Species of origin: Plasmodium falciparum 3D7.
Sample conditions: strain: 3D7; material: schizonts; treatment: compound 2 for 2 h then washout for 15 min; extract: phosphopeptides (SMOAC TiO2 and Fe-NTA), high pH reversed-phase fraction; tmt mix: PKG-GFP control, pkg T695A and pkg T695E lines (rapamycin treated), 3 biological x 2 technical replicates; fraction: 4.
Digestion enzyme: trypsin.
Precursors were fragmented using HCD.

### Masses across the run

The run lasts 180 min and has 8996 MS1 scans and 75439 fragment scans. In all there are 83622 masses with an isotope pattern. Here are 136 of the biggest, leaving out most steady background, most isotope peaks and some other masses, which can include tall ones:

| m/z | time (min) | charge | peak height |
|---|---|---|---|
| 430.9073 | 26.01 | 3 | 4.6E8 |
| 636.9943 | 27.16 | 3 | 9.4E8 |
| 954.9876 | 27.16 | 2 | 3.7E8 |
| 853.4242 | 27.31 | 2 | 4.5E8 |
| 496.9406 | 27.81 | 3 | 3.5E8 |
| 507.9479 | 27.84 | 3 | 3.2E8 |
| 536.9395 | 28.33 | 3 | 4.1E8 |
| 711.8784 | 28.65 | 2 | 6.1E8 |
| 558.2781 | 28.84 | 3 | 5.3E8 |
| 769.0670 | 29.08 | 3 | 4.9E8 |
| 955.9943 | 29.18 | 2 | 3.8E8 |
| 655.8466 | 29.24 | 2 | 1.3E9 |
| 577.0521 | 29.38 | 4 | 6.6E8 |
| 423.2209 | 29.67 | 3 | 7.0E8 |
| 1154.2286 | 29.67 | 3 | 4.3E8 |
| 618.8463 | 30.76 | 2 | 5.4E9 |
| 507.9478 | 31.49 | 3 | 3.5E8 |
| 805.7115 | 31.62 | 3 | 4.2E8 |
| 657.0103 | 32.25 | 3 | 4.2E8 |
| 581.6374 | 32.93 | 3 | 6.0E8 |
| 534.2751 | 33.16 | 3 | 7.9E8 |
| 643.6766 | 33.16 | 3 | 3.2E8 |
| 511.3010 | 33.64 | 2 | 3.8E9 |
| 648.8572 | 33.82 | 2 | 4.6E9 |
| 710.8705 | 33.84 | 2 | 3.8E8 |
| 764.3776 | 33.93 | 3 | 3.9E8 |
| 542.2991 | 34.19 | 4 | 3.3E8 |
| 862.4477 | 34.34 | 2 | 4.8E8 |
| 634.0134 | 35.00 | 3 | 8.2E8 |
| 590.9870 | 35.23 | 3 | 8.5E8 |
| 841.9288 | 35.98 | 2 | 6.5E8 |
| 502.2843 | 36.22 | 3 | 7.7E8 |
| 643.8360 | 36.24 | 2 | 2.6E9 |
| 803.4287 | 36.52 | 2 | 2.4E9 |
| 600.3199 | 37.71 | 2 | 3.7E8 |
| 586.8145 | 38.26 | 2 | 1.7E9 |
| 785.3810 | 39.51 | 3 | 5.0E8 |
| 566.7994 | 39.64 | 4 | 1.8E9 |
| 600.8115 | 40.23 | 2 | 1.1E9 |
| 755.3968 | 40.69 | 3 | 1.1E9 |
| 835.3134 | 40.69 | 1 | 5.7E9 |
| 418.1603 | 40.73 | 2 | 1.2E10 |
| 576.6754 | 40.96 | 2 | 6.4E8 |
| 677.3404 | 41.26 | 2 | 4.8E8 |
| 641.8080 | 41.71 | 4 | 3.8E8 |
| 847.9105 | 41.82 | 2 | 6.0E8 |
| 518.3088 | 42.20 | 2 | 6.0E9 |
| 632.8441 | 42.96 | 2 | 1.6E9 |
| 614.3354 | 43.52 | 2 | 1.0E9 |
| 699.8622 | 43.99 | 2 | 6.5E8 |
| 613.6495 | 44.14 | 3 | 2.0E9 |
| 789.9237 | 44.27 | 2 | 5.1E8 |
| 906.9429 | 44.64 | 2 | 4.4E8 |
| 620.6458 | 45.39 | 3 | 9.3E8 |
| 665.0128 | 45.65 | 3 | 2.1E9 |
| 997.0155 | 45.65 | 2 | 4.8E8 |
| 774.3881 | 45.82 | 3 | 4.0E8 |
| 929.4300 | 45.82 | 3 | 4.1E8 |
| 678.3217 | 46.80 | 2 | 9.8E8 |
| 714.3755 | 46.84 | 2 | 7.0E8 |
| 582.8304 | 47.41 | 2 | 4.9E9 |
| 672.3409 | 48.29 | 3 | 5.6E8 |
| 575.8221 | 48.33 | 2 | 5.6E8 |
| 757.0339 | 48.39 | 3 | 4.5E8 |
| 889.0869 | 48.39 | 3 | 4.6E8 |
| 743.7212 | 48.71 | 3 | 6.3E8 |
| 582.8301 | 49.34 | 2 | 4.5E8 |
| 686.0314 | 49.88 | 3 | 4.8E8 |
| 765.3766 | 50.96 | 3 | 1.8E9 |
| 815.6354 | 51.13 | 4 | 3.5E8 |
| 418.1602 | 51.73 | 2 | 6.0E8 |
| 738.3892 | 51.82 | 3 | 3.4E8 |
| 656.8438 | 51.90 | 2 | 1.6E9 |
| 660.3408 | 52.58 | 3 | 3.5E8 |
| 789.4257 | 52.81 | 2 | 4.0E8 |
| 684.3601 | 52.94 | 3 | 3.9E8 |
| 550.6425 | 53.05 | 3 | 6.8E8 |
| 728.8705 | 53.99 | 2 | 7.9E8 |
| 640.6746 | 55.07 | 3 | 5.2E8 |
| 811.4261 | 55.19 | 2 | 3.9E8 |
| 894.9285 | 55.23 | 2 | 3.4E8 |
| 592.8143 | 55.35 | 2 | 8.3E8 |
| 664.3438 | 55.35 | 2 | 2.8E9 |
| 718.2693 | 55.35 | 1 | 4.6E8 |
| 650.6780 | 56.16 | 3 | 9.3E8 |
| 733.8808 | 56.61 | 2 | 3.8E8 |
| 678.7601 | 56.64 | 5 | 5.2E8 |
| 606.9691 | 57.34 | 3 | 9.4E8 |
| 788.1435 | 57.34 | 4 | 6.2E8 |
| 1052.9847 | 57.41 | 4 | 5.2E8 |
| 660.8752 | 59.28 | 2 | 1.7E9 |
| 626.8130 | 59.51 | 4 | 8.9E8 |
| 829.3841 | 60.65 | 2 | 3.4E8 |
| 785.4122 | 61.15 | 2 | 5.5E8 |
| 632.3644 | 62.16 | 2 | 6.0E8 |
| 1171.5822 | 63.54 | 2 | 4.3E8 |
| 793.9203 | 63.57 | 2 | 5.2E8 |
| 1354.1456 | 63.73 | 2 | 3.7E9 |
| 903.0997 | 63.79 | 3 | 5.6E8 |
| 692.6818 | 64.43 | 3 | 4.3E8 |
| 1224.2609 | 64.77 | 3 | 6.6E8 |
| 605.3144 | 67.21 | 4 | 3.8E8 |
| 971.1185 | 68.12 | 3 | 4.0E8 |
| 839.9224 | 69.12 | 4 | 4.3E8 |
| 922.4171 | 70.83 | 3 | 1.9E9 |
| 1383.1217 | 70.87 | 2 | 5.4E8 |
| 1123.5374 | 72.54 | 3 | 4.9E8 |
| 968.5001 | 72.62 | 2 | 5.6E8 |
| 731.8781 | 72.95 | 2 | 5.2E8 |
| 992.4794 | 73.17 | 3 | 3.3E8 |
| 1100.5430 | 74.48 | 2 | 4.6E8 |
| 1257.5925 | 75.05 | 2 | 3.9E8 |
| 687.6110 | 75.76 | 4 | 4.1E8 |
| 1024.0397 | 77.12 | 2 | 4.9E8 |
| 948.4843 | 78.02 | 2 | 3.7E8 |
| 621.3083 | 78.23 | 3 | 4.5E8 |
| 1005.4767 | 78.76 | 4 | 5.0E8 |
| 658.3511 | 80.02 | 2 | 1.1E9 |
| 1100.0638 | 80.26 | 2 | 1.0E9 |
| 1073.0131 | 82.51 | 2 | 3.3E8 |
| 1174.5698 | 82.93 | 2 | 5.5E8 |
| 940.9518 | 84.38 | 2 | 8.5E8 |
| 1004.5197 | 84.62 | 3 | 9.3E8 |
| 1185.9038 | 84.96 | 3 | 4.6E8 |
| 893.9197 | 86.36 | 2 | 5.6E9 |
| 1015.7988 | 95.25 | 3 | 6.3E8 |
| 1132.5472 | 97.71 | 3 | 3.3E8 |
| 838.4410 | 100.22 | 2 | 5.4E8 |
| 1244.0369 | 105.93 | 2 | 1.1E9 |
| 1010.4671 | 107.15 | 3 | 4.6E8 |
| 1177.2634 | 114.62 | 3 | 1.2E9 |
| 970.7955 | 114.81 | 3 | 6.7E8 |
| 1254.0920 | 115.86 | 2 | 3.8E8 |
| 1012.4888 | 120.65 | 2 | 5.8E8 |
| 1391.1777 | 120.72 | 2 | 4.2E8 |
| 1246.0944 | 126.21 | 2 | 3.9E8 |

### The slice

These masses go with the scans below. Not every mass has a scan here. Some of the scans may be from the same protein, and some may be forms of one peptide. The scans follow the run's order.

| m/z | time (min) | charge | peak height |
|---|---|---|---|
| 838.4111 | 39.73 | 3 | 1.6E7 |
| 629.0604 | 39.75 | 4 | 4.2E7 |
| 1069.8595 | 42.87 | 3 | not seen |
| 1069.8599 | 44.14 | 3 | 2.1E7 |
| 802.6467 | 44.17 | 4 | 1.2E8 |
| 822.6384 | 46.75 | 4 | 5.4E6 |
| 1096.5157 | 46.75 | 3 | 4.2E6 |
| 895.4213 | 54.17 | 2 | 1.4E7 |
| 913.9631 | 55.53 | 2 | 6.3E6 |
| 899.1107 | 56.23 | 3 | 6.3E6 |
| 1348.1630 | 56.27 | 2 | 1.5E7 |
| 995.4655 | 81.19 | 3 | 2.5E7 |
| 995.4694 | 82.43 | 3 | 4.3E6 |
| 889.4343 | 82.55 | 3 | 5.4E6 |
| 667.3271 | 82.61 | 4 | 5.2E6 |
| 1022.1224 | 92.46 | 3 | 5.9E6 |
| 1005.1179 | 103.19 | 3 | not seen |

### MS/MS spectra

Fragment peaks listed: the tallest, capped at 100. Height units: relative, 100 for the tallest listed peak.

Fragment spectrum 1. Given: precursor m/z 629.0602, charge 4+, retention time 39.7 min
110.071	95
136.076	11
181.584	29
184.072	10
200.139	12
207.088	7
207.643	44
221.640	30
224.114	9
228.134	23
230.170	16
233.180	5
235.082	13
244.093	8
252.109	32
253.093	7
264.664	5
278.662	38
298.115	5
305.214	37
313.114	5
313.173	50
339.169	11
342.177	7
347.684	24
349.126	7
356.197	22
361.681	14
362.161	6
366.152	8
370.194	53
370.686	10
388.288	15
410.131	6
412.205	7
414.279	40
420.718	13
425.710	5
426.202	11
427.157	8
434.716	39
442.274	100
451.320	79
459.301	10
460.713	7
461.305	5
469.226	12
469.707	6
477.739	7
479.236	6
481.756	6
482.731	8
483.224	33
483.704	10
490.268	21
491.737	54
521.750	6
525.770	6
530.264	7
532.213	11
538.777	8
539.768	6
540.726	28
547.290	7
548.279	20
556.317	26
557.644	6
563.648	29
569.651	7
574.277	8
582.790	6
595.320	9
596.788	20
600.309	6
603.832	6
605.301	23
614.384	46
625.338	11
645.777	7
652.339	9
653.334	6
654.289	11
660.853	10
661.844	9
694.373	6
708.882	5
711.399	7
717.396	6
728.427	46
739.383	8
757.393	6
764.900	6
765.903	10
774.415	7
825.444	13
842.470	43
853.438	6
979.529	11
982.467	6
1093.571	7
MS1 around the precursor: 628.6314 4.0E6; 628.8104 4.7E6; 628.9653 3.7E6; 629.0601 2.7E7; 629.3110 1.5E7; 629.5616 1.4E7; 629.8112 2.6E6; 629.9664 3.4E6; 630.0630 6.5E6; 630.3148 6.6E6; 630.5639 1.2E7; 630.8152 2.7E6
Peak identities:
y1 451.320
y2 614.384
y3 728.427
y4 842.470
y5 979.529
y5++ 490.268
y6 1093.571
y6++ 547.290
y7++ 603.832
y8++ 660.853
y9++ 717.396
y10++ 774.415
b1 442.274
b1++ 221.640
b2 556.317
b2++ 278.662
b3++ 362.161
b5++ 483.704
b6++ 540.726
b8++ 654.289
y3-NH3 711.399
y4-NH3 825.444
y5-NH3++ 481.756
y6-NH3++ 538.777
y7-NH3++ 595.320
y8-NH3++ 652.339
y9-NH3++ 708.882
y10-NH3++ 765.903
b3-H3PO4 625.338
b3-H3PO4++ 313.173
b4-H3PO4 739.383
b4-H3PO4++ 370.194
b5-H3PO4++ 434.716
b6-H3PO4 982.467
b6-H3PO4++ 491.737
b6-NH3++ 532.213
b7-H3PO4++ 548.279
b8-H3PO4++ 605.301
b8-NH3++ 645.777
b9-H3PO4++ 661.844
a1 414.279
internal NL-CO 200.139
internal NH-CO 224.114
internal NL 228.134
internal NE 244.093
internal NH 252.109
internal NLN 342.177
internal NHN 366.152
internal NINH 479.236
Imm-H 110.071
Imm-Y 136.076
cleaved tag 305.214
Interpretation: [TMTpro]-HNS[Phospho]NENLNINHNNYK[TMTpro]
How sure: very high
From: Zinc finger protein, putative (PF3D7_1008100, Q8IJW2)

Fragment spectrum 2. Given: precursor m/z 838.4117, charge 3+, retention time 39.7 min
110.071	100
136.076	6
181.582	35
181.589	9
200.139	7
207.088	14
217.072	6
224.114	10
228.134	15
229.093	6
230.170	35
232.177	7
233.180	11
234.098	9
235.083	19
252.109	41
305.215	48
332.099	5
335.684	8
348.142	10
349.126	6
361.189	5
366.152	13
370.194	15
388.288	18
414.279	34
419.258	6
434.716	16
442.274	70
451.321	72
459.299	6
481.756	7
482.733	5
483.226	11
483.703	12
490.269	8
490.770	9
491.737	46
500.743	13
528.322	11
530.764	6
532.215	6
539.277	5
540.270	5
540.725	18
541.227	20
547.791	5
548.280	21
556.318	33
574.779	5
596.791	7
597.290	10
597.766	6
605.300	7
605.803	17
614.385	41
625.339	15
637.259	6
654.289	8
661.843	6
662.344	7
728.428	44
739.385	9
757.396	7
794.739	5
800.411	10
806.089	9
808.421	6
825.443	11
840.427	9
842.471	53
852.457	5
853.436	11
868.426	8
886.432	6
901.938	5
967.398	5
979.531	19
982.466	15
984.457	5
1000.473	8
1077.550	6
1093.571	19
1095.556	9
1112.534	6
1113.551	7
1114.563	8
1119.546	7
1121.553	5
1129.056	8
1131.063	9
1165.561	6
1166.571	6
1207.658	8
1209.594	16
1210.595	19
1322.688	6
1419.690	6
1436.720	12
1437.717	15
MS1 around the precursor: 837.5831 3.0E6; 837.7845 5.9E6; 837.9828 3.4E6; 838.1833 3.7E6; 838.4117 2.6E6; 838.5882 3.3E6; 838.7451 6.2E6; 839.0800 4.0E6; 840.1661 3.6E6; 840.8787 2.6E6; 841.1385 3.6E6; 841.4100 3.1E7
Same neutral mass as scan 1, at another charge and at about the same time. Recurring here: scan 1's b8++, y1, y2, y3, y4, y5, y5++ and y6.
Peak identities:
y1 451.321
y2 614.385
y3 728.428
y4 842.471
y5 979.531
y5++ 490.269
y6 1093.571
b1 442.274
b2 556.318
b5++ 483.703
b6++ 540.725
b8++ 654.289
y4-NH3 825.443
y5-NH3++ 481.756
b3-H3PO4 625.339
b4-H3PO4 739.385
b4-H3PO4++ 370.194
b5-H3PO4 868.426
b5-H3PO4++ 434.716
b6-H3PO4 982.466
b6-H3PO4++ 491.737
b6-NH3++ 532.215
b7-H3PO4 1095.556
b7-H3PO4++ 548.280
b8-H3PO4 1209.594
b8-H3PO4++ 605.300
b9-H3PO4 1322.688
b9-H3PO4++ 661.843
b10-H3PO4 1436.720
a1 414.279
a2 528.322
internal NL-CO 200.139
internal NH-CO 224.114
internal NL 228.134
internal NN 229.093
internal NH 252.109
internal NHN 366.152
Imm-H 110.071
Imm-Y 136.076
cleaved tag 305.215
y5++ M+1 490.770
b6++ M+1 541.227
b9-H3PO4++ M+1 662.344
b8-H3PO4 M+1 1210.595
b10-H3PO4 M+1 1437.717
Interpretation: [TMTpro]-HNS[Phospho]NENLNINHNNYK[TMTpro]
How sure: very high
From: Zinc finger protein, putative (PF3D7_1008100, Q8IJW2)

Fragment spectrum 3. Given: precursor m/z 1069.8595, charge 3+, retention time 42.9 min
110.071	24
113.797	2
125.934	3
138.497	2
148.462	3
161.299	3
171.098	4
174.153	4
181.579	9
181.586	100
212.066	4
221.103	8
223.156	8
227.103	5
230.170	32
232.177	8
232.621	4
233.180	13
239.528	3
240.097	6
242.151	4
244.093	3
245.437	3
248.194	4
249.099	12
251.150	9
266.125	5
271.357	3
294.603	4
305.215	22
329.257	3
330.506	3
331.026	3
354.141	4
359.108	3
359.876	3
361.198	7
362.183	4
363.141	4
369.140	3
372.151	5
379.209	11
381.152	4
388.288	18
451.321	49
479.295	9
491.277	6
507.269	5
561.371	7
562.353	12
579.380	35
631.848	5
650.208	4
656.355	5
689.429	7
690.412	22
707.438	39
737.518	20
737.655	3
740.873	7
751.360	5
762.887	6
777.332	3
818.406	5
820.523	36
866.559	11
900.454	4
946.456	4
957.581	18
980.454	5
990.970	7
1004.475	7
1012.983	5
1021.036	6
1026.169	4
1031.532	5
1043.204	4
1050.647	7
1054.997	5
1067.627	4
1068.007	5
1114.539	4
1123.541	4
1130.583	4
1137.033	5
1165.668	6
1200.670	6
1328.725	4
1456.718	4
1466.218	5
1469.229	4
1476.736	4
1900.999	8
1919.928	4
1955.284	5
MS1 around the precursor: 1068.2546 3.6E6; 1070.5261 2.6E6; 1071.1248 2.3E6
Peak identities:
y1 451.321
y2 579.380
y3 707.438
y4 820.523
y5 957.581
y5++ 479.295
y7 1200.670
y8 1328.725
b1 737.518
b2 866.559
y2-H2O 561.371
y2-NH3 562.353
y3-H2O 689.429
y3-NH3 690.412
y8-NH3++ 656.355
b4-H3PO4 1050.647
b5-H3PO4 1165.668
b8-H3PO4++ 762.887
b12-H3PO4++ 1012.983
internal QQD 372.151
internal QHL 379.209
internal DQH 381.152
internal QHLQ 507.269
Imm-H 110.071
cleaved tag 305.215
Interpretation: [TMTpro]-K[TMTpro]ETT[Phospho]DDEDEQQDQHLQQK[TMTpro]
How sure: low
Other possibilities: [TMTpro]-K[TMTpro]ET[Phospho]TDDEDEQQDQHLQQK[TMTpro] (low)
From: Zinc finger protein, putative (PF3D7_1008100, Q8IJW2)

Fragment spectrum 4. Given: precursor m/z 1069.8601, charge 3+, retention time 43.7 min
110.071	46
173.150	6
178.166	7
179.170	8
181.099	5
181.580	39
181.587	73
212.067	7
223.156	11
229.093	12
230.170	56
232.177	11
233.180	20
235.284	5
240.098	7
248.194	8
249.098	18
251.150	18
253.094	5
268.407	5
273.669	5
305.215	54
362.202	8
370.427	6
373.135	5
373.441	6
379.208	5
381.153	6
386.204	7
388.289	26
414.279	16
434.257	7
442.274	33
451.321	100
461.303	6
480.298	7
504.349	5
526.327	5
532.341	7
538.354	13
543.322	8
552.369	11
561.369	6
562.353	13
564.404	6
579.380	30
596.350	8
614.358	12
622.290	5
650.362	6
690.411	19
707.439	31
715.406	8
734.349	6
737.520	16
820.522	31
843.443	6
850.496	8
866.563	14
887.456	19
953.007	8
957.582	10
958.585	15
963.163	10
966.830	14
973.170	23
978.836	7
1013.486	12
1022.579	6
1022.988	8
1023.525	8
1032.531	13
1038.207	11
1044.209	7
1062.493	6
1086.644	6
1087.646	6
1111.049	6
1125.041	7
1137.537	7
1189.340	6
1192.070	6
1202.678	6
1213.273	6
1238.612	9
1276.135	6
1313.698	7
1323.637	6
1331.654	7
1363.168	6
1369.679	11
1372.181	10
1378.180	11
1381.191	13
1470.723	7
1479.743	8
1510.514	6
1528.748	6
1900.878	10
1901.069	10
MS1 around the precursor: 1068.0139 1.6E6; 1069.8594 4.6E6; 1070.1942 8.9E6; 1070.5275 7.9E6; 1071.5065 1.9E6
Peak identities:
y1 451.321
y2 579.380
y3 707.439
y4 820.522
y5 957.582
y6++ 543.322
b1 737.520
b2 866.563
y2-H2O 561.369
y2-NH3 562.353
y3-NH3 690.411
internal DEQ 373.135
internal QHL 379.208
internal DQH 381.153
Imm-H 110.071
cleaved tag 305.215
Interpretation: [TMTpro]-K[TMTpro]ETT[Phospho]DDEDEQQDQHLQQK[TMTpro]
How sure: low
Other possibilities: [TMTpro]-K[TMTpro]ET[Phospho]TDDEDEQQDQHLQQK[TMTpro] (low)
From: Zinc finger protein, putative (PF3D7_1008100, Q8IJW2)

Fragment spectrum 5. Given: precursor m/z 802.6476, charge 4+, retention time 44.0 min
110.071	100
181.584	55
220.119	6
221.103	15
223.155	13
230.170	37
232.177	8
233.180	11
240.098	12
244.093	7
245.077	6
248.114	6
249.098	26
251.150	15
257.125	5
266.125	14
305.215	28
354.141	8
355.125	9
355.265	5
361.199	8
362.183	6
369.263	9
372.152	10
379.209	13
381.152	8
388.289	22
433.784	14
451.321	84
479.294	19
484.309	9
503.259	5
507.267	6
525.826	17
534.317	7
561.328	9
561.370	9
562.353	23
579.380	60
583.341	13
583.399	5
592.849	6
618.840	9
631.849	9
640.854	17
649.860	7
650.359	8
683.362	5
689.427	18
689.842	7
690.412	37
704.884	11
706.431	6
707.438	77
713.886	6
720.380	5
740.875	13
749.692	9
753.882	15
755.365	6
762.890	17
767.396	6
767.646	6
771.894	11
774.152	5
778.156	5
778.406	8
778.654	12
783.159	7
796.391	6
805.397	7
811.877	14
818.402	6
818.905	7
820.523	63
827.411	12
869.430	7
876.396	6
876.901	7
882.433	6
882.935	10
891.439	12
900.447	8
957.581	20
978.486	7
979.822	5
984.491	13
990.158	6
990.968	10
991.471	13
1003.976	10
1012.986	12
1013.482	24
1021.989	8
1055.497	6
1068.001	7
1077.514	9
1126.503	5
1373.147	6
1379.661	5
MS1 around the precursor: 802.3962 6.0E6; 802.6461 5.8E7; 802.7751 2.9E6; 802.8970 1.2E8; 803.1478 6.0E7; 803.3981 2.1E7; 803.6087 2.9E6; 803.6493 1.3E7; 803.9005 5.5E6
Peak identities:
y1 451.321
y2 579.380
y3 707.438
y4 820.523
y5 957.581
y5++ 479.294
b1++ 369.263
b2++ 433.784
b3++ 484.309
b6++ 689.842
b8++ 811.877
b9++ 876.396
y2-H2O 561.370
y2-NH3 562.353
y3-H2O 689.427
y3-NH3 690.412
y9-NH3++ 720.380
b4-H3PO4++ 525.826
b5-H3PO4++ 583.341
b6-H3PO4++ 640.854
b8-H3PO4++ 762.890
b9-H3PO4++ 827.411
b10-H3PO4++ 891.439
b12-H3PO4++ 1012.986
precursor-H3PO4++++ 778.156
internal HL-CO 223.155
internal QD 244.093
internal DE 245.077
internal HL 251.150
internal QQ 257.125
internal QH 266.125
internal QQD 372.152
internal QHL 379.209
internal DQH 381.152
internal QHLQ 507.267
Imm-H 110.071
cleaved tag 305.215
precursor-H3PO4++++ M+1 778.406
precursor-H3PO4++++ M+2 778.654
b9++ M+1 876.901
b12-H3PO4++ M+1 1013.482
Interpretation: [TMTpro]-K[TMTpro]ETT[Phospho]DDEDEQQDQHLQQK[TMTpro]
How sure: high
Other possibilities: [TMTpro]-K[TMTpro]ET[Phospho]TDDEDEQQDQHLQQK[TMTpro] (very low)
From: Zinc finger protein, putative (PF3D7_1008100, Q8IJW2)

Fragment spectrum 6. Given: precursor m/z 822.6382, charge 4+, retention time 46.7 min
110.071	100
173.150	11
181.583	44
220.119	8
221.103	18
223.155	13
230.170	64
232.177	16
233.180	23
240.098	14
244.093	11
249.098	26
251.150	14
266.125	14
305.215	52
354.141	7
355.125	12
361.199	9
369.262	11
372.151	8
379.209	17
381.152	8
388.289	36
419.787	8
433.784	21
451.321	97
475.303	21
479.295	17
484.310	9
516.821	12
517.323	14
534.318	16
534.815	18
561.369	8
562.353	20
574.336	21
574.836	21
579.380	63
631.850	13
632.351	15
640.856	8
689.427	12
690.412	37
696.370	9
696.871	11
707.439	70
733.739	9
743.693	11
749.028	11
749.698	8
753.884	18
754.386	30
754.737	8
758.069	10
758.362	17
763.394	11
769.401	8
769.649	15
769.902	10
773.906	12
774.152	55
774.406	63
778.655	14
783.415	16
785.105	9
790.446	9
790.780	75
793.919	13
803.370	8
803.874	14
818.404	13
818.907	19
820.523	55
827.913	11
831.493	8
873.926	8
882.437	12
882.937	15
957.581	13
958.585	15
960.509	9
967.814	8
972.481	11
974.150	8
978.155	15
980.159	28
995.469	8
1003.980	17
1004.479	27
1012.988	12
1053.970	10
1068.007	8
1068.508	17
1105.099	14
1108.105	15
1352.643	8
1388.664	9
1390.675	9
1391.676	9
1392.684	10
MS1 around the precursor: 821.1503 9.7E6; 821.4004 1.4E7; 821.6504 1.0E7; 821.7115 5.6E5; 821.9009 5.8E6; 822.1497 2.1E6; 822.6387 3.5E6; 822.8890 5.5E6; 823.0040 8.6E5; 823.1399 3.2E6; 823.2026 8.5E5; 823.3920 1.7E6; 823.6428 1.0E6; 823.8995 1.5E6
Relative to scan 5, the neutral mass is about 79.96 Da heavier. Recurring here: that scan's b1++, b2++, y1, y2, y3, y4, y5 and y5++.
Peak identities:
y1 451.321
y2 579.380
y3 707.439
y4 820.523
y5 957.581
y5++ 479.295
b1++ 369.262
b2++ 433.784
y2-H2O 561.369
y2-NH3 562.353
y3-H2O 689.427
y3-NH3 690.412
y6-NH3++ 534.815
b3-H3PO4++ 475.303
internal QQD 372.151
internal QHL 379.209
internal DQH 381.152
Imm-H 110.071
cleaved tag 305.215
y5 M+1 958.585
Interpretation: [TMTpro]-K[TMTpro]ET[Phospho]T[Phospho]DDEDEQQDQHLQQK[TMTpro]
How sure: very high
From: Zinc finger protein, putative (PF3D7_1008100, Q8IJW2)

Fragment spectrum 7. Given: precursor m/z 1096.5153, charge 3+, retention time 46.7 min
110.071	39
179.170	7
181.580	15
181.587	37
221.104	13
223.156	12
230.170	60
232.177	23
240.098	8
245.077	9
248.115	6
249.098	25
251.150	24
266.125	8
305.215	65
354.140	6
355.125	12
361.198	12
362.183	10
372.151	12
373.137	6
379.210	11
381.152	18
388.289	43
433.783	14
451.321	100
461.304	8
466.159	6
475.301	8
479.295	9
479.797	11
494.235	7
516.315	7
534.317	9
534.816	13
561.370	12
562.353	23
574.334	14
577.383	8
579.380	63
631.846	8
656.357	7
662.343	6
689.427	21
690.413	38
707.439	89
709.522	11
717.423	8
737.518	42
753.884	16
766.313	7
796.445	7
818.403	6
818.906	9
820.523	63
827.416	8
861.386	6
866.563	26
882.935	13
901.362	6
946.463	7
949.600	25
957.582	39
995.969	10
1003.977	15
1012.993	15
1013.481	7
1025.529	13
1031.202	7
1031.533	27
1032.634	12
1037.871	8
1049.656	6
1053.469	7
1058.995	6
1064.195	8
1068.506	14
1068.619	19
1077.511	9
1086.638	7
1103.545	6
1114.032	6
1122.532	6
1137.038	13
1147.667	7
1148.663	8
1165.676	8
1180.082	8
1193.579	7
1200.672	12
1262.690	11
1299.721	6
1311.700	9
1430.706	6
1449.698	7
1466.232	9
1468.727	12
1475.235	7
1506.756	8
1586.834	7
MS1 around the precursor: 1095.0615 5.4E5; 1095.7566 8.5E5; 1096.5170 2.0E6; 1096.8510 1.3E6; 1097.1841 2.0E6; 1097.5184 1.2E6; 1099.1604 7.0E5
Same neutral mass as scan 6, in a different charge state and at about the same time. Shared peaks include that scan's b2++, y1, y2, y3, y4, y5 and y5++.
Peak identities:
y1 451.321
y2 579.380
y3 707.439
y4 820.523
y5 957.582
y5++ 479.295
y7 1200.672
b1 737.518
b2 866.563
b2++ 433.783
y2-H2O 561.370
y2-NH3 562.353
y3-H2O 689.427
y3-NH3 690.413
y6-NH3 1068.619
y6-NH3++ 534.816
y8-NH3 1311.700
y8-NH3++ 656.357
b3-H3PO4 949.600
b3-H3PO4++ 475.301
a1 709.522
internal HL-CO 223.156
internal DE 245.077
internal HL 251.150
internal QH 266.125
internal DEQ-H2O 355.125
internal QQD 372.151
internal DEQ 373.137
internal QHL 379.210
internal DQH 381.152
internal DQHL 494.235
Imm-H 110.071
cleaved tag 305.215
y5++ M+1 479.797
Interpretation: [TMTpro]-K[TMTpro]ET[Phospho]T[Phospho]DDEDEQQDQHLQQK[TMTpro]
How sure: very high
From: Zinc finger protein, putative (PF3D7_1008100, Q8IJW2)

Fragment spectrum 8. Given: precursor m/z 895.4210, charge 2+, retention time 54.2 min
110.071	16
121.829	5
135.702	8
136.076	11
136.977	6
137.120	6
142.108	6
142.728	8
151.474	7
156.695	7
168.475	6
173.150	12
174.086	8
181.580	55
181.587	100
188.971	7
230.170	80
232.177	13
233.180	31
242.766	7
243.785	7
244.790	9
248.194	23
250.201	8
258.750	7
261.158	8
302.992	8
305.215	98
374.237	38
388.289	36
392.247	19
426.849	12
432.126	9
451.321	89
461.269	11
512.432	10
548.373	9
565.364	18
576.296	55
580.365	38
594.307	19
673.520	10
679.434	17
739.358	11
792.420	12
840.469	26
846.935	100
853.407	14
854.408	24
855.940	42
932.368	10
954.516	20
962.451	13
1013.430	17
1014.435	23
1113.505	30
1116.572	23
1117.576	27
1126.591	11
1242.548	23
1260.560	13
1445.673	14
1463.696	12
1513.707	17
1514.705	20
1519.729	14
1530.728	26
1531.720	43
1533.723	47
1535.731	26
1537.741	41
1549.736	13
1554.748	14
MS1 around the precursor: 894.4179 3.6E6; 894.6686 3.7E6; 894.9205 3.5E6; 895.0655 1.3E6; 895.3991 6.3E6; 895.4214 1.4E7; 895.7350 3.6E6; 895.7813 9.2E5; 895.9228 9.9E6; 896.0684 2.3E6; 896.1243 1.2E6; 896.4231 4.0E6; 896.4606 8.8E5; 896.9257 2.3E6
Peak identities:
y1 451.321
y2 580.365
y3 679.434
y6 1116.572
b1 392.247
b2-H3PO4 461.269
b3-H3PO4 576.296
b4-H3PO4 739.358
b5-H3PO4 853.407
b6-H3PO4 1013.430
Imm-Y 136.076
cleaved tag 305.215
y6 M+1 1117.576
Interpretation: [TMTpro]-SS[Phospho]DYNC[Carbamidomethyl]VEK[TMTpro]
How sure: moderate
Other possibilities: [TMTpro]-S[Phospho]SDYNC[Carbamidomethyl]VEK[TMTpro] (very low)
From: Zinc finger protein, putative (PF3D7_1008100, Q8IJW2)

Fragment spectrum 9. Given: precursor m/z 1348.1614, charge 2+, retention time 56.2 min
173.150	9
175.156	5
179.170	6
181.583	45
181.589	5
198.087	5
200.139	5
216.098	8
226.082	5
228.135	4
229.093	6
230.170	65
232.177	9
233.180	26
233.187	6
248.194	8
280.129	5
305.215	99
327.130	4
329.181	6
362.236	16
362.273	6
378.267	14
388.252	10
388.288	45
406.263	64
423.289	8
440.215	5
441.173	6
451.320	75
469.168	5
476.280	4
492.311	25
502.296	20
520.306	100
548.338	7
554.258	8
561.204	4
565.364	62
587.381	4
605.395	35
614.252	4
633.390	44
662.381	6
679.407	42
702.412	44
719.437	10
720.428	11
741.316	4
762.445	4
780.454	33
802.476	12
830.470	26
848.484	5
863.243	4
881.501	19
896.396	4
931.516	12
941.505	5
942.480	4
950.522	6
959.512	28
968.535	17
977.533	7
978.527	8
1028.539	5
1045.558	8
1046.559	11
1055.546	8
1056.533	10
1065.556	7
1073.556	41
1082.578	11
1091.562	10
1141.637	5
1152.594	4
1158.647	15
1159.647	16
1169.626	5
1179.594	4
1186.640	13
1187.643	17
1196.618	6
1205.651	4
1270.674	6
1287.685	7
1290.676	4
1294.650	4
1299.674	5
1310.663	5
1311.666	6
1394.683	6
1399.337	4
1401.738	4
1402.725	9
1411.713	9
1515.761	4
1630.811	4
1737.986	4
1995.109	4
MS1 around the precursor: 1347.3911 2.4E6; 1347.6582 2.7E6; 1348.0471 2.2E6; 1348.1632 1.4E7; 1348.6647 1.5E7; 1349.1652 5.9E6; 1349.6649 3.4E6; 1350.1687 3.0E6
Peak identities:
y1 451.320
y2 565.364
y3 679.407
y4 780.454
y5 881.501
y6 968.535
y7 1082.578
y8 1196.618
y9 1310.663
y10 1411.713
b1 406.263
b2 520.306
b3 633.390
y2-NH3 548.338
y3-NH3 662.381
y4-H2O 762.445
y6-H2O 950.522
y7-NH3 1065.556
y8-NH3 1179.594
y10-NH3 1394.683
b2-H2O 502.296
b4-H3PO4 702.412
b5-H3PO4 830.470
b6-H3PO4 959.512
b7-H3PO4 1073.556
b8-H3PO4 1186.640
b9-H3PO4 1287.685
b10-H3PO4 1401.738
b11-H3PO4 1515.761
a1 378.267
a2 492.311
a3 605.395
internal TN-H2O 198.087
internal NI-CO 200.139
internal TN 216.098
internal NI 228.135
internal NN 229.093
internal NIT 329.181
cleaved tag 305.215
b8-H3PO4 M+1 1187.643
y9 M+1 1311.666
Interpretation: [TMTpro]-TNIS[Phospho]QENITNNNSTTNNK[TMTpro]
How sure: high
Other possibilities: [TMTpro]-TNISQENIT[Phospho]NNNSTTNNK[TMTpro] (very low)
From: Zinc finger protein, putative (PF3D7_1008100, Q8IJW2)

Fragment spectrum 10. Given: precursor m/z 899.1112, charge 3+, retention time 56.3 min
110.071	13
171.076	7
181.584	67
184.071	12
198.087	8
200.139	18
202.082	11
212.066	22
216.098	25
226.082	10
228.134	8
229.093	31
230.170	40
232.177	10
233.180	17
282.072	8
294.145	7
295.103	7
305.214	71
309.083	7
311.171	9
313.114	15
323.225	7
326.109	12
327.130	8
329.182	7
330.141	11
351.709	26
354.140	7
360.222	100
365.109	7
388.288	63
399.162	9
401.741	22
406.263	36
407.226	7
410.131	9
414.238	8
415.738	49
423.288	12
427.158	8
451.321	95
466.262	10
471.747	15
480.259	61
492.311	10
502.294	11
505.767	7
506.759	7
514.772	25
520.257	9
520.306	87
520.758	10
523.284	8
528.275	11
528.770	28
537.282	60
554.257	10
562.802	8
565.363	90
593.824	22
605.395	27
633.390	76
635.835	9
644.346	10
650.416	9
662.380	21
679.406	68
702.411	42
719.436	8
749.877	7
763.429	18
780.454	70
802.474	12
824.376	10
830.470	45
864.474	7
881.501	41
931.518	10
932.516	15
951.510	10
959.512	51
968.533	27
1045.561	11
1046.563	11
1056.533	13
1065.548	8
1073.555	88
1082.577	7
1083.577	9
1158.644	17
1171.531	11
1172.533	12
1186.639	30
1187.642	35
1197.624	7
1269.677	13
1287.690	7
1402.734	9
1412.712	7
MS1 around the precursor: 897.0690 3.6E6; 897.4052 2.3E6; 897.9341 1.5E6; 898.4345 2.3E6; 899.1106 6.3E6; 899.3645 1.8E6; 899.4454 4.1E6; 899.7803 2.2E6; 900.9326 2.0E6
The same neutral mass as scan 9, in a different charge state and at about the same time. Recurring here: that scan's b3, y1, y2, y3, y4, y5, y6 and y7.
Peak identities:
y1 451.321
y2 565.363
y3 679.406
y4 780.454
y5 881.501
y6 968.533
y7 1082.577
b1 406.263
b2 520.306
b3 633.390
b7 1171.531
y3-NH3 662.380
y4-NH3 763.429
y5-NH3 864.474
y6-NH3 951.510
y7-NH3 1065.548
b2-H2O 502.294
b4-H3PO4 702.411
b5-H3PO4 830.470
b6-H3PO4 959.512
b7-H3PO4 1073.555
b8-H3PO4 1186.639
b9-H3PO4 1287.690
a2 492.311
a3 605.395
internal NS-H2O 184.071
internal TN-H2O 198.087
internal NI-CO 200.139
internal NS 202.082
internal TN 216.098
internal NI 228.134
internal NN 229.093
internal NIT-H2O 311.171
internal NIT 329.182
internal TNN 330.141
cleaved tag 305.214
y7 M+1 1083.577
b7 M+1 1172.533
b8-H3PO4 M+1 1187.642
Interpretation: [TMTpro]-TNIS[Phospho]QENITNNNSTTNNK[TMTpro]
How sure: very high
From: Zinc finger protein, putative (PF3D7_1008100, Q8IJW2)

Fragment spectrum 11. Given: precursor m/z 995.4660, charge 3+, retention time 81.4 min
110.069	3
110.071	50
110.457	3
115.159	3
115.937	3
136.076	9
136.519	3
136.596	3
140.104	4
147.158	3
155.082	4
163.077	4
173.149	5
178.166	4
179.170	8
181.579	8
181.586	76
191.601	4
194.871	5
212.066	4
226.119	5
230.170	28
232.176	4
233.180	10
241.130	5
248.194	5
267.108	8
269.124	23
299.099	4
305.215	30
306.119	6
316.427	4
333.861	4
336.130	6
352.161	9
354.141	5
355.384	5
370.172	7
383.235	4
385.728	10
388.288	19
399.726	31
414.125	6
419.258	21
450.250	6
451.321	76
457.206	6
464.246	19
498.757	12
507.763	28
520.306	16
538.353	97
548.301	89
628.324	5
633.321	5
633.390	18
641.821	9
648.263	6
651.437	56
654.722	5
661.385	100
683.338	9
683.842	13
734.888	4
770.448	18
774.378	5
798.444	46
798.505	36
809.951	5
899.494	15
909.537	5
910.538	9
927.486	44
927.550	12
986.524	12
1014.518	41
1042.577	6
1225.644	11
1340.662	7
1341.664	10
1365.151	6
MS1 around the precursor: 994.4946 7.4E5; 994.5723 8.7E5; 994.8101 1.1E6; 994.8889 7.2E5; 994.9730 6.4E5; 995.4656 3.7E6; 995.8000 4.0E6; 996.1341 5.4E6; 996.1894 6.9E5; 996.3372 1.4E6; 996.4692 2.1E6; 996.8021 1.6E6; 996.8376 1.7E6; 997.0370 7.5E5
Peak identities:
y1 451.321
y2 538.353
y3 651.437
y4 798.505
y5 927.550
y6 1042.577
b1 419.258
b2 548.301
b3 661.385
b4 798.444
b4++ 399.726
b5 927.486
b5++ 464.246
b6 1014.518
b6++ 507.763
b9++ 641.821
y5-H2O 909.537
y8-H3PO4 1225.644
y9-H3PO4 1340.662
b6-H2O++ 498.757
b10-H2O++ 683.338
a2 520.306
a3 633.390
a4 770.448
a5 899.494
a6 986.524
internal PG 155.082
internal HE 267.108
internal PGN 269.124
internal HES-H2O 336.130
internal HES 354.141
internal PGNT 370.172
internal PGNTYD 648.263
Imm-H 110.071
Imm-Y 136.076
cleaved tag 305.215
b10-H2O++ M+1 683.842
y9-H3PO4 M+1 1341.664
Interpretation: [TMTpro]-NELHESPGNTYDS[Phospho]NDEFLSK[TMTpro]
How sure: moderate
Other possibilities: [TMTpro]-NELHESPGNT[Phospho]YDSNDEFLSK[TMTpro] (very low)
From: Zinc finger protein, putative (PF3D7_1008100, Q8IJW2)

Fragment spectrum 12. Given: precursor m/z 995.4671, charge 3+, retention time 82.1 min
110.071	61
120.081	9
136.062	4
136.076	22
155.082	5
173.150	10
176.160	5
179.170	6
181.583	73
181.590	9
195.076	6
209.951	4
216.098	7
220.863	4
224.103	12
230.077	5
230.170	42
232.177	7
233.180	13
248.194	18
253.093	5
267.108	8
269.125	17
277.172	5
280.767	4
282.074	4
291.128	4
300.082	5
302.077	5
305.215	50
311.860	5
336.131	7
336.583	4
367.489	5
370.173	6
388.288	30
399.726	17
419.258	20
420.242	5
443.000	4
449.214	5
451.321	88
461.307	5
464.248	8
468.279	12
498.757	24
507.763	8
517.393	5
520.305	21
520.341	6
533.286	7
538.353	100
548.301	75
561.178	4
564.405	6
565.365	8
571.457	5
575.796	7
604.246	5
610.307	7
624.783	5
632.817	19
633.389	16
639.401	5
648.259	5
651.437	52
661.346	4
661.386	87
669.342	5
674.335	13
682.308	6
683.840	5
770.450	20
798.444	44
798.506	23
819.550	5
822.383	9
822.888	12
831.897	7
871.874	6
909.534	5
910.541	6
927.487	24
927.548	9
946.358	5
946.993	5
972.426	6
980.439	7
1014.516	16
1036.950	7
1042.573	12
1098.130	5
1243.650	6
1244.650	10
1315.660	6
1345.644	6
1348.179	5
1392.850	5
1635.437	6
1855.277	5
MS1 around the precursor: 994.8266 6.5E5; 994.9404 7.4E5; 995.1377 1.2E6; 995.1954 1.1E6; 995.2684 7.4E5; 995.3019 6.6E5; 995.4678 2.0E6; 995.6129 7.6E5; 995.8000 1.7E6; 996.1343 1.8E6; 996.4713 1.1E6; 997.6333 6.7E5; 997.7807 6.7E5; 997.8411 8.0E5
Peak identities:
y1 451.321
y2 538.353
y3 651.437
y4 798.506
y5 927.548
y6 1042.573
y8 1243.650
b1 419.258
b2 548.301
b3 661.386
b4 798.444
b4++ 399.726
b5 927.487
b5++ 464.248
b8++ 624.783
y2-H2O 520.341
y5-H2O 909.534
b6-H3PO4++ 498.757
b8-H3PO4++ 575.796
b9-H3PO4++ 632.817
b12-H3PO4++ 822.383
b15-H3PO4++ 980.439
a2 520.305
a3 633.389
a4 770.450
internal PG 155.082
internal NT 216.098
internal ND 230.077
internal HE 267.108
internal PGN 269.125
internal PGNT 370.173
internal PGNTYD 648.259
Imm-H 110.071
Imm-F 120.081
Imm-Y 136.076
cleaved tag 305.215
b12-H3PO4++ M+1 822.888
Interpretation: [TMTpro]-NELHES[Phospho]PGNTYDSNDEFLSK[TMTpro]
How sure: very high
From: Zinc finger protein, putative (PF3D7_1008100, Q8IJW2)

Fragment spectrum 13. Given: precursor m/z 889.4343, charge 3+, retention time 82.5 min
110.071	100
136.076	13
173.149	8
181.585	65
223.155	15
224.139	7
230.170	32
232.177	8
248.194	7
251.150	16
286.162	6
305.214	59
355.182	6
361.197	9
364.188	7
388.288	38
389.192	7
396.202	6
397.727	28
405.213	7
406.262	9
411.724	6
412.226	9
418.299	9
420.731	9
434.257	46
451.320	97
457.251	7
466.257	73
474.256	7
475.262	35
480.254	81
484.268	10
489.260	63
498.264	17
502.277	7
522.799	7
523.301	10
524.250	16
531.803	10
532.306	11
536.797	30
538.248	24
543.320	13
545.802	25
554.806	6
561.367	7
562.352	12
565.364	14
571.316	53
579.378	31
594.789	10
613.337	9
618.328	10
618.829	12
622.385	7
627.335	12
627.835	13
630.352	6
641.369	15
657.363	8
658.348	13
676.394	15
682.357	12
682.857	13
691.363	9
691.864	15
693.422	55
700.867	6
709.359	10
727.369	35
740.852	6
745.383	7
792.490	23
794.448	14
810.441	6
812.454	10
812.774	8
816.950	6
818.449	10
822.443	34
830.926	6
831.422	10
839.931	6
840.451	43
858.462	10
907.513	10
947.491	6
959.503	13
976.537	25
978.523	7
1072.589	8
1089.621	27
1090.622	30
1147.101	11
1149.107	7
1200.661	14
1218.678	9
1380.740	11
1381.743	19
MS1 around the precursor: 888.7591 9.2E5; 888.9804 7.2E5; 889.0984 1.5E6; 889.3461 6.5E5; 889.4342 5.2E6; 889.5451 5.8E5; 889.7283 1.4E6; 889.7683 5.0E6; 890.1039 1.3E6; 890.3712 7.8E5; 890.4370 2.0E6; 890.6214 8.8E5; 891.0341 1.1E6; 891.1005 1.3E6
Peak identities:
y1 451.320
y2 579.378
y3 693.422
y4 792.490
y5 907.513
b1 434.257
b2 571.316
b2++ 286.162
b3 658.348
b6++ 538.248
b7++ 594.789
y2-H2O 561.367
y2-NH3 562.352
y3-NH3 676.394
y6-H3PO4 976.537
y7-H3PO4 1089.621
y9-H3PO4 1380.740
b4-H3PO4 727.369
b4-H3PO4++ 364.188
b5-H3PO4 840.451
b5-H3PO4++ 420.731
b6-H3PO4++ 489.260
b7-H3PO4++ 545.802
b8-H3PO4++ 627.335
b9-H3PO4++ 691.363
a1 406.262
a2 543.320
a3 630.352
internal IH-CO 223.155
internal IH 251.150
internal LYQ 405.213
Imm-H 110.071
Imm-Y 136.076
cleaved tag 305.214
b8-H3PO4++ M+1 627.835
b9-H3PO4++ M+1 691.864
y7-H3PO4 M+1 1090.622
y9-H3PO4 M+1 1381.743
Interpretation: [TMTpro]-EHSS[Phospho]IHLYQLS[Phospho]DVNQK[TMTpro]
How sure: very high
From: Zinc finger protein, putative (PF3D7_1008100, Q8IJW2)

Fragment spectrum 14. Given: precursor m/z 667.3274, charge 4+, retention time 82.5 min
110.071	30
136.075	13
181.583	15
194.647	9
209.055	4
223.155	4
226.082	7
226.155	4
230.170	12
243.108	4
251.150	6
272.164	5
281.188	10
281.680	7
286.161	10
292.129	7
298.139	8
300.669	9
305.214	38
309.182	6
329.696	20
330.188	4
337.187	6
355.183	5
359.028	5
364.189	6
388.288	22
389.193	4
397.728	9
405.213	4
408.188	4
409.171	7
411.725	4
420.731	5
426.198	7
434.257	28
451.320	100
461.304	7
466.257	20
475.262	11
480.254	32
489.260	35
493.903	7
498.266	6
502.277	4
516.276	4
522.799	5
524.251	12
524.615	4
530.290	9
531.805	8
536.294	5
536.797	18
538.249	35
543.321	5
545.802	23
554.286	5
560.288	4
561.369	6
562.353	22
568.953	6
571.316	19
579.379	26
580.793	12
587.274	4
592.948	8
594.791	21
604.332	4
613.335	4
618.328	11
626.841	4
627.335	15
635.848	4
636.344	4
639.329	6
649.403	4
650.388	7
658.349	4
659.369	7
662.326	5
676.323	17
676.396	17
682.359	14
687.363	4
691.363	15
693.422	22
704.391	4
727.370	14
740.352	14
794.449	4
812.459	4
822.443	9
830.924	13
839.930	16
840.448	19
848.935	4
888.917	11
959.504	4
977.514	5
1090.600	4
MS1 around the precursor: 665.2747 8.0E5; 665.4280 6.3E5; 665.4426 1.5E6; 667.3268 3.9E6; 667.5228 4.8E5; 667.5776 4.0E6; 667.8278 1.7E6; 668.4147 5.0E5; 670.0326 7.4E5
The same neutral mass as scan 13, at another charge and at about the same time. Shared peaks include that scan's b2, b2++, b3, b6++, b7++, y1, y2 and y3.
Peak identities:
y1 451.320
y2 579.379
y3 693.422
b1 434.257
b2 571.316
b2++ 286.161
b3 658.349
b6++ 538.249
b7++ 594.791
b8++ 676.323
b9++ 740.352
b9+++ 493.903
y2-H2O 561.369
y2-NH3 562.353
y2-NH3++ 281.680
y3-NH3 676.396
b4-H3PO4 727.370
b4-H3PO4++ 364.189
b5-H3PO4 840.448
b5-H3PO4++ 420.731
b6-H3PO4 977.514
b6-H3PO4++ 489.260
b7-H3PO4 1090.600
b7-H3PO4++ 545.802
b8-H3PO4++ 627.335
b9-H3PO4++ 691.363
b12-H3PO4++ 888.917
a2 543.321
internal IH-CO 223.155
internal NQ 243.108
internal IH 251.150
internal YQ 292.129
internal LYQ 405.213
Imm-H 110.071
Imm-Y 136.075
cleaved tag 305.214
Interpretation: [TMTpro]-EHSS[Phospho]IHLYQLS[Phospho]DVNQK[TMTpro]
How sure: high
From: Zinc finger protein, putative (PF3D7_1008100, Q8IJW2)

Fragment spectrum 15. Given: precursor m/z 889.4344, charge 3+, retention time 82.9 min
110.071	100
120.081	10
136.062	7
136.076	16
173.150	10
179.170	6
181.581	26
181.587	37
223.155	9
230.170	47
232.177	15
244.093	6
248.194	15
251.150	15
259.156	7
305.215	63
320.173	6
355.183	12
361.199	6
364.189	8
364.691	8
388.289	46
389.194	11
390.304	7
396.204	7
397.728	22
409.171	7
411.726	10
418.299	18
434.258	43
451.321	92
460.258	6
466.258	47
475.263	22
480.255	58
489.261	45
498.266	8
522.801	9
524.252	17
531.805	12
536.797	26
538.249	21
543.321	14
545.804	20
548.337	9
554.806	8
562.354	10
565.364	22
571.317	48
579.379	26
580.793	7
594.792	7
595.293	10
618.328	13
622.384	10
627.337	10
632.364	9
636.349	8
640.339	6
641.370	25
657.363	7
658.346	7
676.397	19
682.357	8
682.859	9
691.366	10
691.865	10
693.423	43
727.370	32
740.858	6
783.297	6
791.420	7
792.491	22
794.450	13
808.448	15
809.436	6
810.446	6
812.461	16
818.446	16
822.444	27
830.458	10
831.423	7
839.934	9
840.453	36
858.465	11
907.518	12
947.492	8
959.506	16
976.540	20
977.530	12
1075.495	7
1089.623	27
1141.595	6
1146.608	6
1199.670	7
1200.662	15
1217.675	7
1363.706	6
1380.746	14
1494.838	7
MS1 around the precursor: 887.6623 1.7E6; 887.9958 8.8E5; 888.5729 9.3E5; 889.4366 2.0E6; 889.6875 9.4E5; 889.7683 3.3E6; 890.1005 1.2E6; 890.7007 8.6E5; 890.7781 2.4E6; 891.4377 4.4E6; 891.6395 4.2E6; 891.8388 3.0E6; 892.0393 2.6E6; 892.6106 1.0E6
Same precursor as scan 13 and at about the same time. The peaks in common include that scan's b3, b6++, b7++, y1, y2, y3, y4 and y5.
Peak identities:
y1 451.321
y2 579.379
y3 693.423
y4 792.491
y5 907.518
b1 434.258
b2 571.317
b3 658.346
b6 1075.495
b6++ 538.249
b7++ 594.792
y2-NH3 562.354
y3-NH3 676.397
y6-H3PO4 976.540
y7-H3PO4 1089.623
y8-H3PO4 1217.675
y9-H3PO4 1380.746
b3-H2O 640.339
b4-H3PO4 727.370
b4-H3PO4++ 364.189
b5-H3PO4 840.453
b6-H3PO4++ 489.261
b7-H3PO4++ 545.804
b8-H3PO4++ 627.337
b9-H3PO4++ 691.366
a2 543.321
internal IH-CO 223.155
internal IH 251.150
Imm-H 110.071
Imm-Y 136.076
cleaved tag 305.215
b7++ M+1 595.293
b9-H3PO4++ M+1 691.865
Interpretation: [TMTpro]-EHSS[Phospho]IHLYQLS[Phospho]DVNQK[TMTpro]
How sure: high
Other possibilities: [TMTpro]-EHS[Phospho]SIHLYQLS[Phospho]DVNQK[TMTpro] (very low)
From: Zinc finger protein, putative (PF3D7_1008100, Q8IJW2)

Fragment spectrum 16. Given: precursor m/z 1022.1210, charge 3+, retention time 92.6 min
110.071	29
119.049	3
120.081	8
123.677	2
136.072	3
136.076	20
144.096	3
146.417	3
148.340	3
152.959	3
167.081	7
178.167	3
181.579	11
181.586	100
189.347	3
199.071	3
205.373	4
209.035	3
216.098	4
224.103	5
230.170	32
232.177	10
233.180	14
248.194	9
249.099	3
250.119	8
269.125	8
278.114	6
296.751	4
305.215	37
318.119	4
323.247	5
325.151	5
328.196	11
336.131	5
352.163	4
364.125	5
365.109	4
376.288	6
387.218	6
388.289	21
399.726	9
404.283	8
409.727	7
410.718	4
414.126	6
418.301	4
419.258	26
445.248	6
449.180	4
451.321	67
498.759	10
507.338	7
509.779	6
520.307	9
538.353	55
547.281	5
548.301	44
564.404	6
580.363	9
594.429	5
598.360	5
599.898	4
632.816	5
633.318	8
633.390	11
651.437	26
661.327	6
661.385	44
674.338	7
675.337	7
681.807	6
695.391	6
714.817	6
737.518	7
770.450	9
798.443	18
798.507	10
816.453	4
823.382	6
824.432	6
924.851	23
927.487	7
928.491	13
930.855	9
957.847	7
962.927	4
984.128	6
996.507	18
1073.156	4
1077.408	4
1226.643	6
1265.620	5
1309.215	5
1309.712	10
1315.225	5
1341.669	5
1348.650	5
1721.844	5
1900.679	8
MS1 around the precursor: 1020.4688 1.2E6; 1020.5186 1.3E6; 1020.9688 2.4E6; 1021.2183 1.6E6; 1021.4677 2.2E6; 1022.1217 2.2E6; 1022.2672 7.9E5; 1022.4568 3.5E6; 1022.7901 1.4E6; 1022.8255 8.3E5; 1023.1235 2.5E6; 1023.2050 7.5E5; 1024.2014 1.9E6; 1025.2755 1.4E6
Peak identities:
y1 451.321
y2 538.353
y3 651.437
y4 798.507
b1 419.258
b2 548.301
b3 661.385
b4 798.443
b4++ 399.726
b5 927.487
b9++ 681.807
b6-H3PO4 996.507
b6-H3PO4++ 498.759
b7-H3PO4++ 547.281
b9-H3PO4++ 632.816
a2 520.307
a3 633.390
a4 770.450
internal PGN 269.125
Imm-H 110.071
Imm-F 120.081
Imm-Y 136.076
cleaved tag 305.215
Interpretation: [TMTpro]-NELHES[Phospho]PGNTYDS[Phospho]NDEFLSK[TMTpro]
How sure: low
Other possibilities: [TMTpro]-NELHES[Phospho]PGNT[Phospho]YDSNDEFLSK[TMTpro] (low); [TMTpro]-NELHES[Phospho]PGNTY[Phospho]DSNDEFLSK[TMTpro] (very low)
From: Zinc finger protein, putative (PF3D7_1008100, Q8IJW2)

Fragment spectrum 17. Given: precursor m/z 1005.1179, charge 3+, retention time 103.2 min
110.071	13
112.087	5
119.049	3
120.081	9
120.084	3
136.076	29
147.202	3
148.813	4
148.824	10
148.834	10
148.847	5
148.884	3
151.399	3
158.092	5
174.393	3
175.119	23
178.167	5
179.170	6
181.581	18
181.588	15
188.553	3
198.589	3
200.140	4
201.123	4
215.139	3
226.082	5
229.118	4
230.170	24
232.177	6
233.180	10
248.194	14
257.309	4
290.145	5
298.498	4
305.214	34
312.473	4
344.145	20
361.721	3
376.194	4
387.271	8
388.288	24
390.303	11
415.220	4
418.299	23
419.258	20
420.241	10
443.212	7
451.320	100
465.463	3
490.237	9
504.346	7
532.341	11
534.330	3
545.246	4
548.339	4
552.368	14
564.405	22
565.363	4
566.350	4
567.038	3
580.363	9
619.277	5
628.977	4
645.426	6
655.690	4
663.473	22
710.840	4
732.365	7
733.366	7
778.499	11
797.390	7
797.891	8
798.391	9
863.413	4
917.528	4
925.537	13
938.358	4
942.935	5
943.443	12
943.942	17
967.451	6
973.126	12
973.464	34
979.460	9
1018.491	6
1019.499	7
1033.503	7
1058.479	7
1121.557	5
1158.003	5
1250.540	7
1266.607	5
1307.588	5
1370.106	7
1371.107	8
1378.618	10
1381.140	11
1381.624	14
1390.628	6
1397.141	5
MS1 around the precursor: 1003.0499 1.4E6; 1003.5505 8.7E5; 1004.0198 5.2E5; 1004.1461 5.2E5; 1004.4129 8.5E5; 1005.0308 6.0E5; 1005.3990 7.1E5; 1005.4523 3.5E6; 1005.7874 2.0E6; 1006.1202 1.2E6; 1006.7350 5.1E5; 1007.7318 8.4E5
Peak identities:
y1 175.119
y3 376.194
y4 490.237
y5 619.277
y6 732.365
y9 1121.557
y15++ 942.935
b1 418.299
y1-NH3 158.092
a1 390.303
Imm-R-NH3 112.087
Imm-F 120.081
Imm-Y 136.076
cleaved tag 305.214
y15++ M+1 943.443
y15++ M+2 943.942
Interpretation: [TMTpro]-IGES[Phospho]ENDYEGEREFLELENSNR
How sure: high
From: Zinc finger protein, putative (PF3D7_1008100, Q8IJW2)

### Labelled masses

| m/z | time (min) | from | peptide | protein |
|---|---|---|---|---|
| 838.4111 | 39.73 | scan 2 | [TMTpro]-HNS[Phospho]NENLNINHNNYK[TMTpro] | Zinc finger protein, putative (Q8IJW2) |
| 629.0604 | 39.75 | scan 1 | [TMTpro]-HNS[Phospho]NENLNINHNNYK[TMTpro] | Zinc finger protein, putative (Q8IJW2) |
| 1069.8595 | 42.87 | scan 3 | [TMTpro]-K[TMTpro]ETT[Phospho]DDEDEQQDQHLQQK[TMTpro] (site uncertain) | Zinc finger protein, putative (Q8IJW2) |
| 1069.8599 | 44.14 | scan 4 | [TMTpro]-K[TMTpro]ETT[Phospho]DDEDEQQDQHLQQK[TMTpro] (site uncertain) | Zinc finger protein, putative (Q8IJW2) |
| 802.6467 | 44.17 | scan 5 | [TMTpro]-K[TMTpro]ETT[Phospho]DDEDEQQDQHLQQK[TMTpro] (site uncertain) | Zinc finger protein, putative (Q8IJW2) |
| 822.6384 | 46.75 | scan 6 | [TMTpro]-K[TMTpro]ET[Phospho]T[Phospho]DDEDEQQDQHLQQK[TMTpro] | Zinc finger protein, putative (Q8IJW2) |
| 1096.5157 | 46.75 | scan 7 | [TMTpro]-K[TMTpro]ET[Phospho]T[Phospho]DDEDEQQDQHLQQK[TMTpro] | Zinc finger protein, putative (Q8IJW2) |
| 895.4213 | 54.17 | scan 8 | [TMTpro]-SS[Phospho]DYNC[Carbamidomethyl]VEK[TMTpro] (site uncertain) | Zinc finger protein, putative (Q8IJW2) |
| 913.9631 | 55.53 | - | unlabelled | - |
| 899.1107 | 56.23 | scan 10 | [TMTpro]-TNIS[Phospho]QENITNNNSTTNNK[TMTpro] | Zinc finger protein, putative (Q8IJW2) |
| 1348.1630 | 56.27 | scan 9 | [TMTpro]-TNIS[Phospho]QENITNNNSTTNNK[TMTpro] (site uncertain) | Zinc finger protein, putative (Q8IJW2) |
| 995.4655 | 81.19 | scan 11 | [TMTpro]-NELHESPGNTYDS[Phospho]NDEFLSK[TMTpro] (site uncertain) | Zinc finger protein, putative (Q8IJW2) |
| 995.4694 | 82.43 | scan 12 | [TMTpro]-NELHES[Phospho]PGNTYDSNDEFLSK[TMTpro] | Zinc finger protein, putative (Q8IJW2) |
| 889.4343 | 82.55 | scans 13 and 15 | [TMTpro]-EHSS[Phospho]IHLYQLS[Phospho]DVNQK[TMTpro] | Zinc finger protein, putative (Q8IJW2) |
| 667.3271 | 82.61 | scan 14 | [TMTpro]-EHSS[Phospho]IHLYQLS[Phospho]DVNQK[TMTpro] | Zinc finger protein, putative (Q8IJW2) |
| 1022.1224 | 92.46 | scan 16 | [TMTpro]-NELHES[Phospho]PGNTYDS[Phospho]NDEFLSK[TMTpro] (site uncertain) | Zinc finger protein, putative (Q8IJW2) |
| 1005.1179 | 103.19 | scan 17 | [TMTpro]-IGES[Phospho]ENDYEGEREFLELENSNR | Zinc finger protein, putative (Q8IJW2) |

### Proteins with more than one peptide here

- Scans 1, 2, 3, 4, 5, 6, 7, 8, 9, 10, 11, 12, 13, 14, 15, 16 and 17: 7 peptides of Zinc finger protein, putative (PF3D7_1008100, Q8IJW2). These scans cover residues 1583-1600, 1693-1727, 2324-2332, 2679-2694, 2698-2719 and 3045-3062 of its 3853 residues.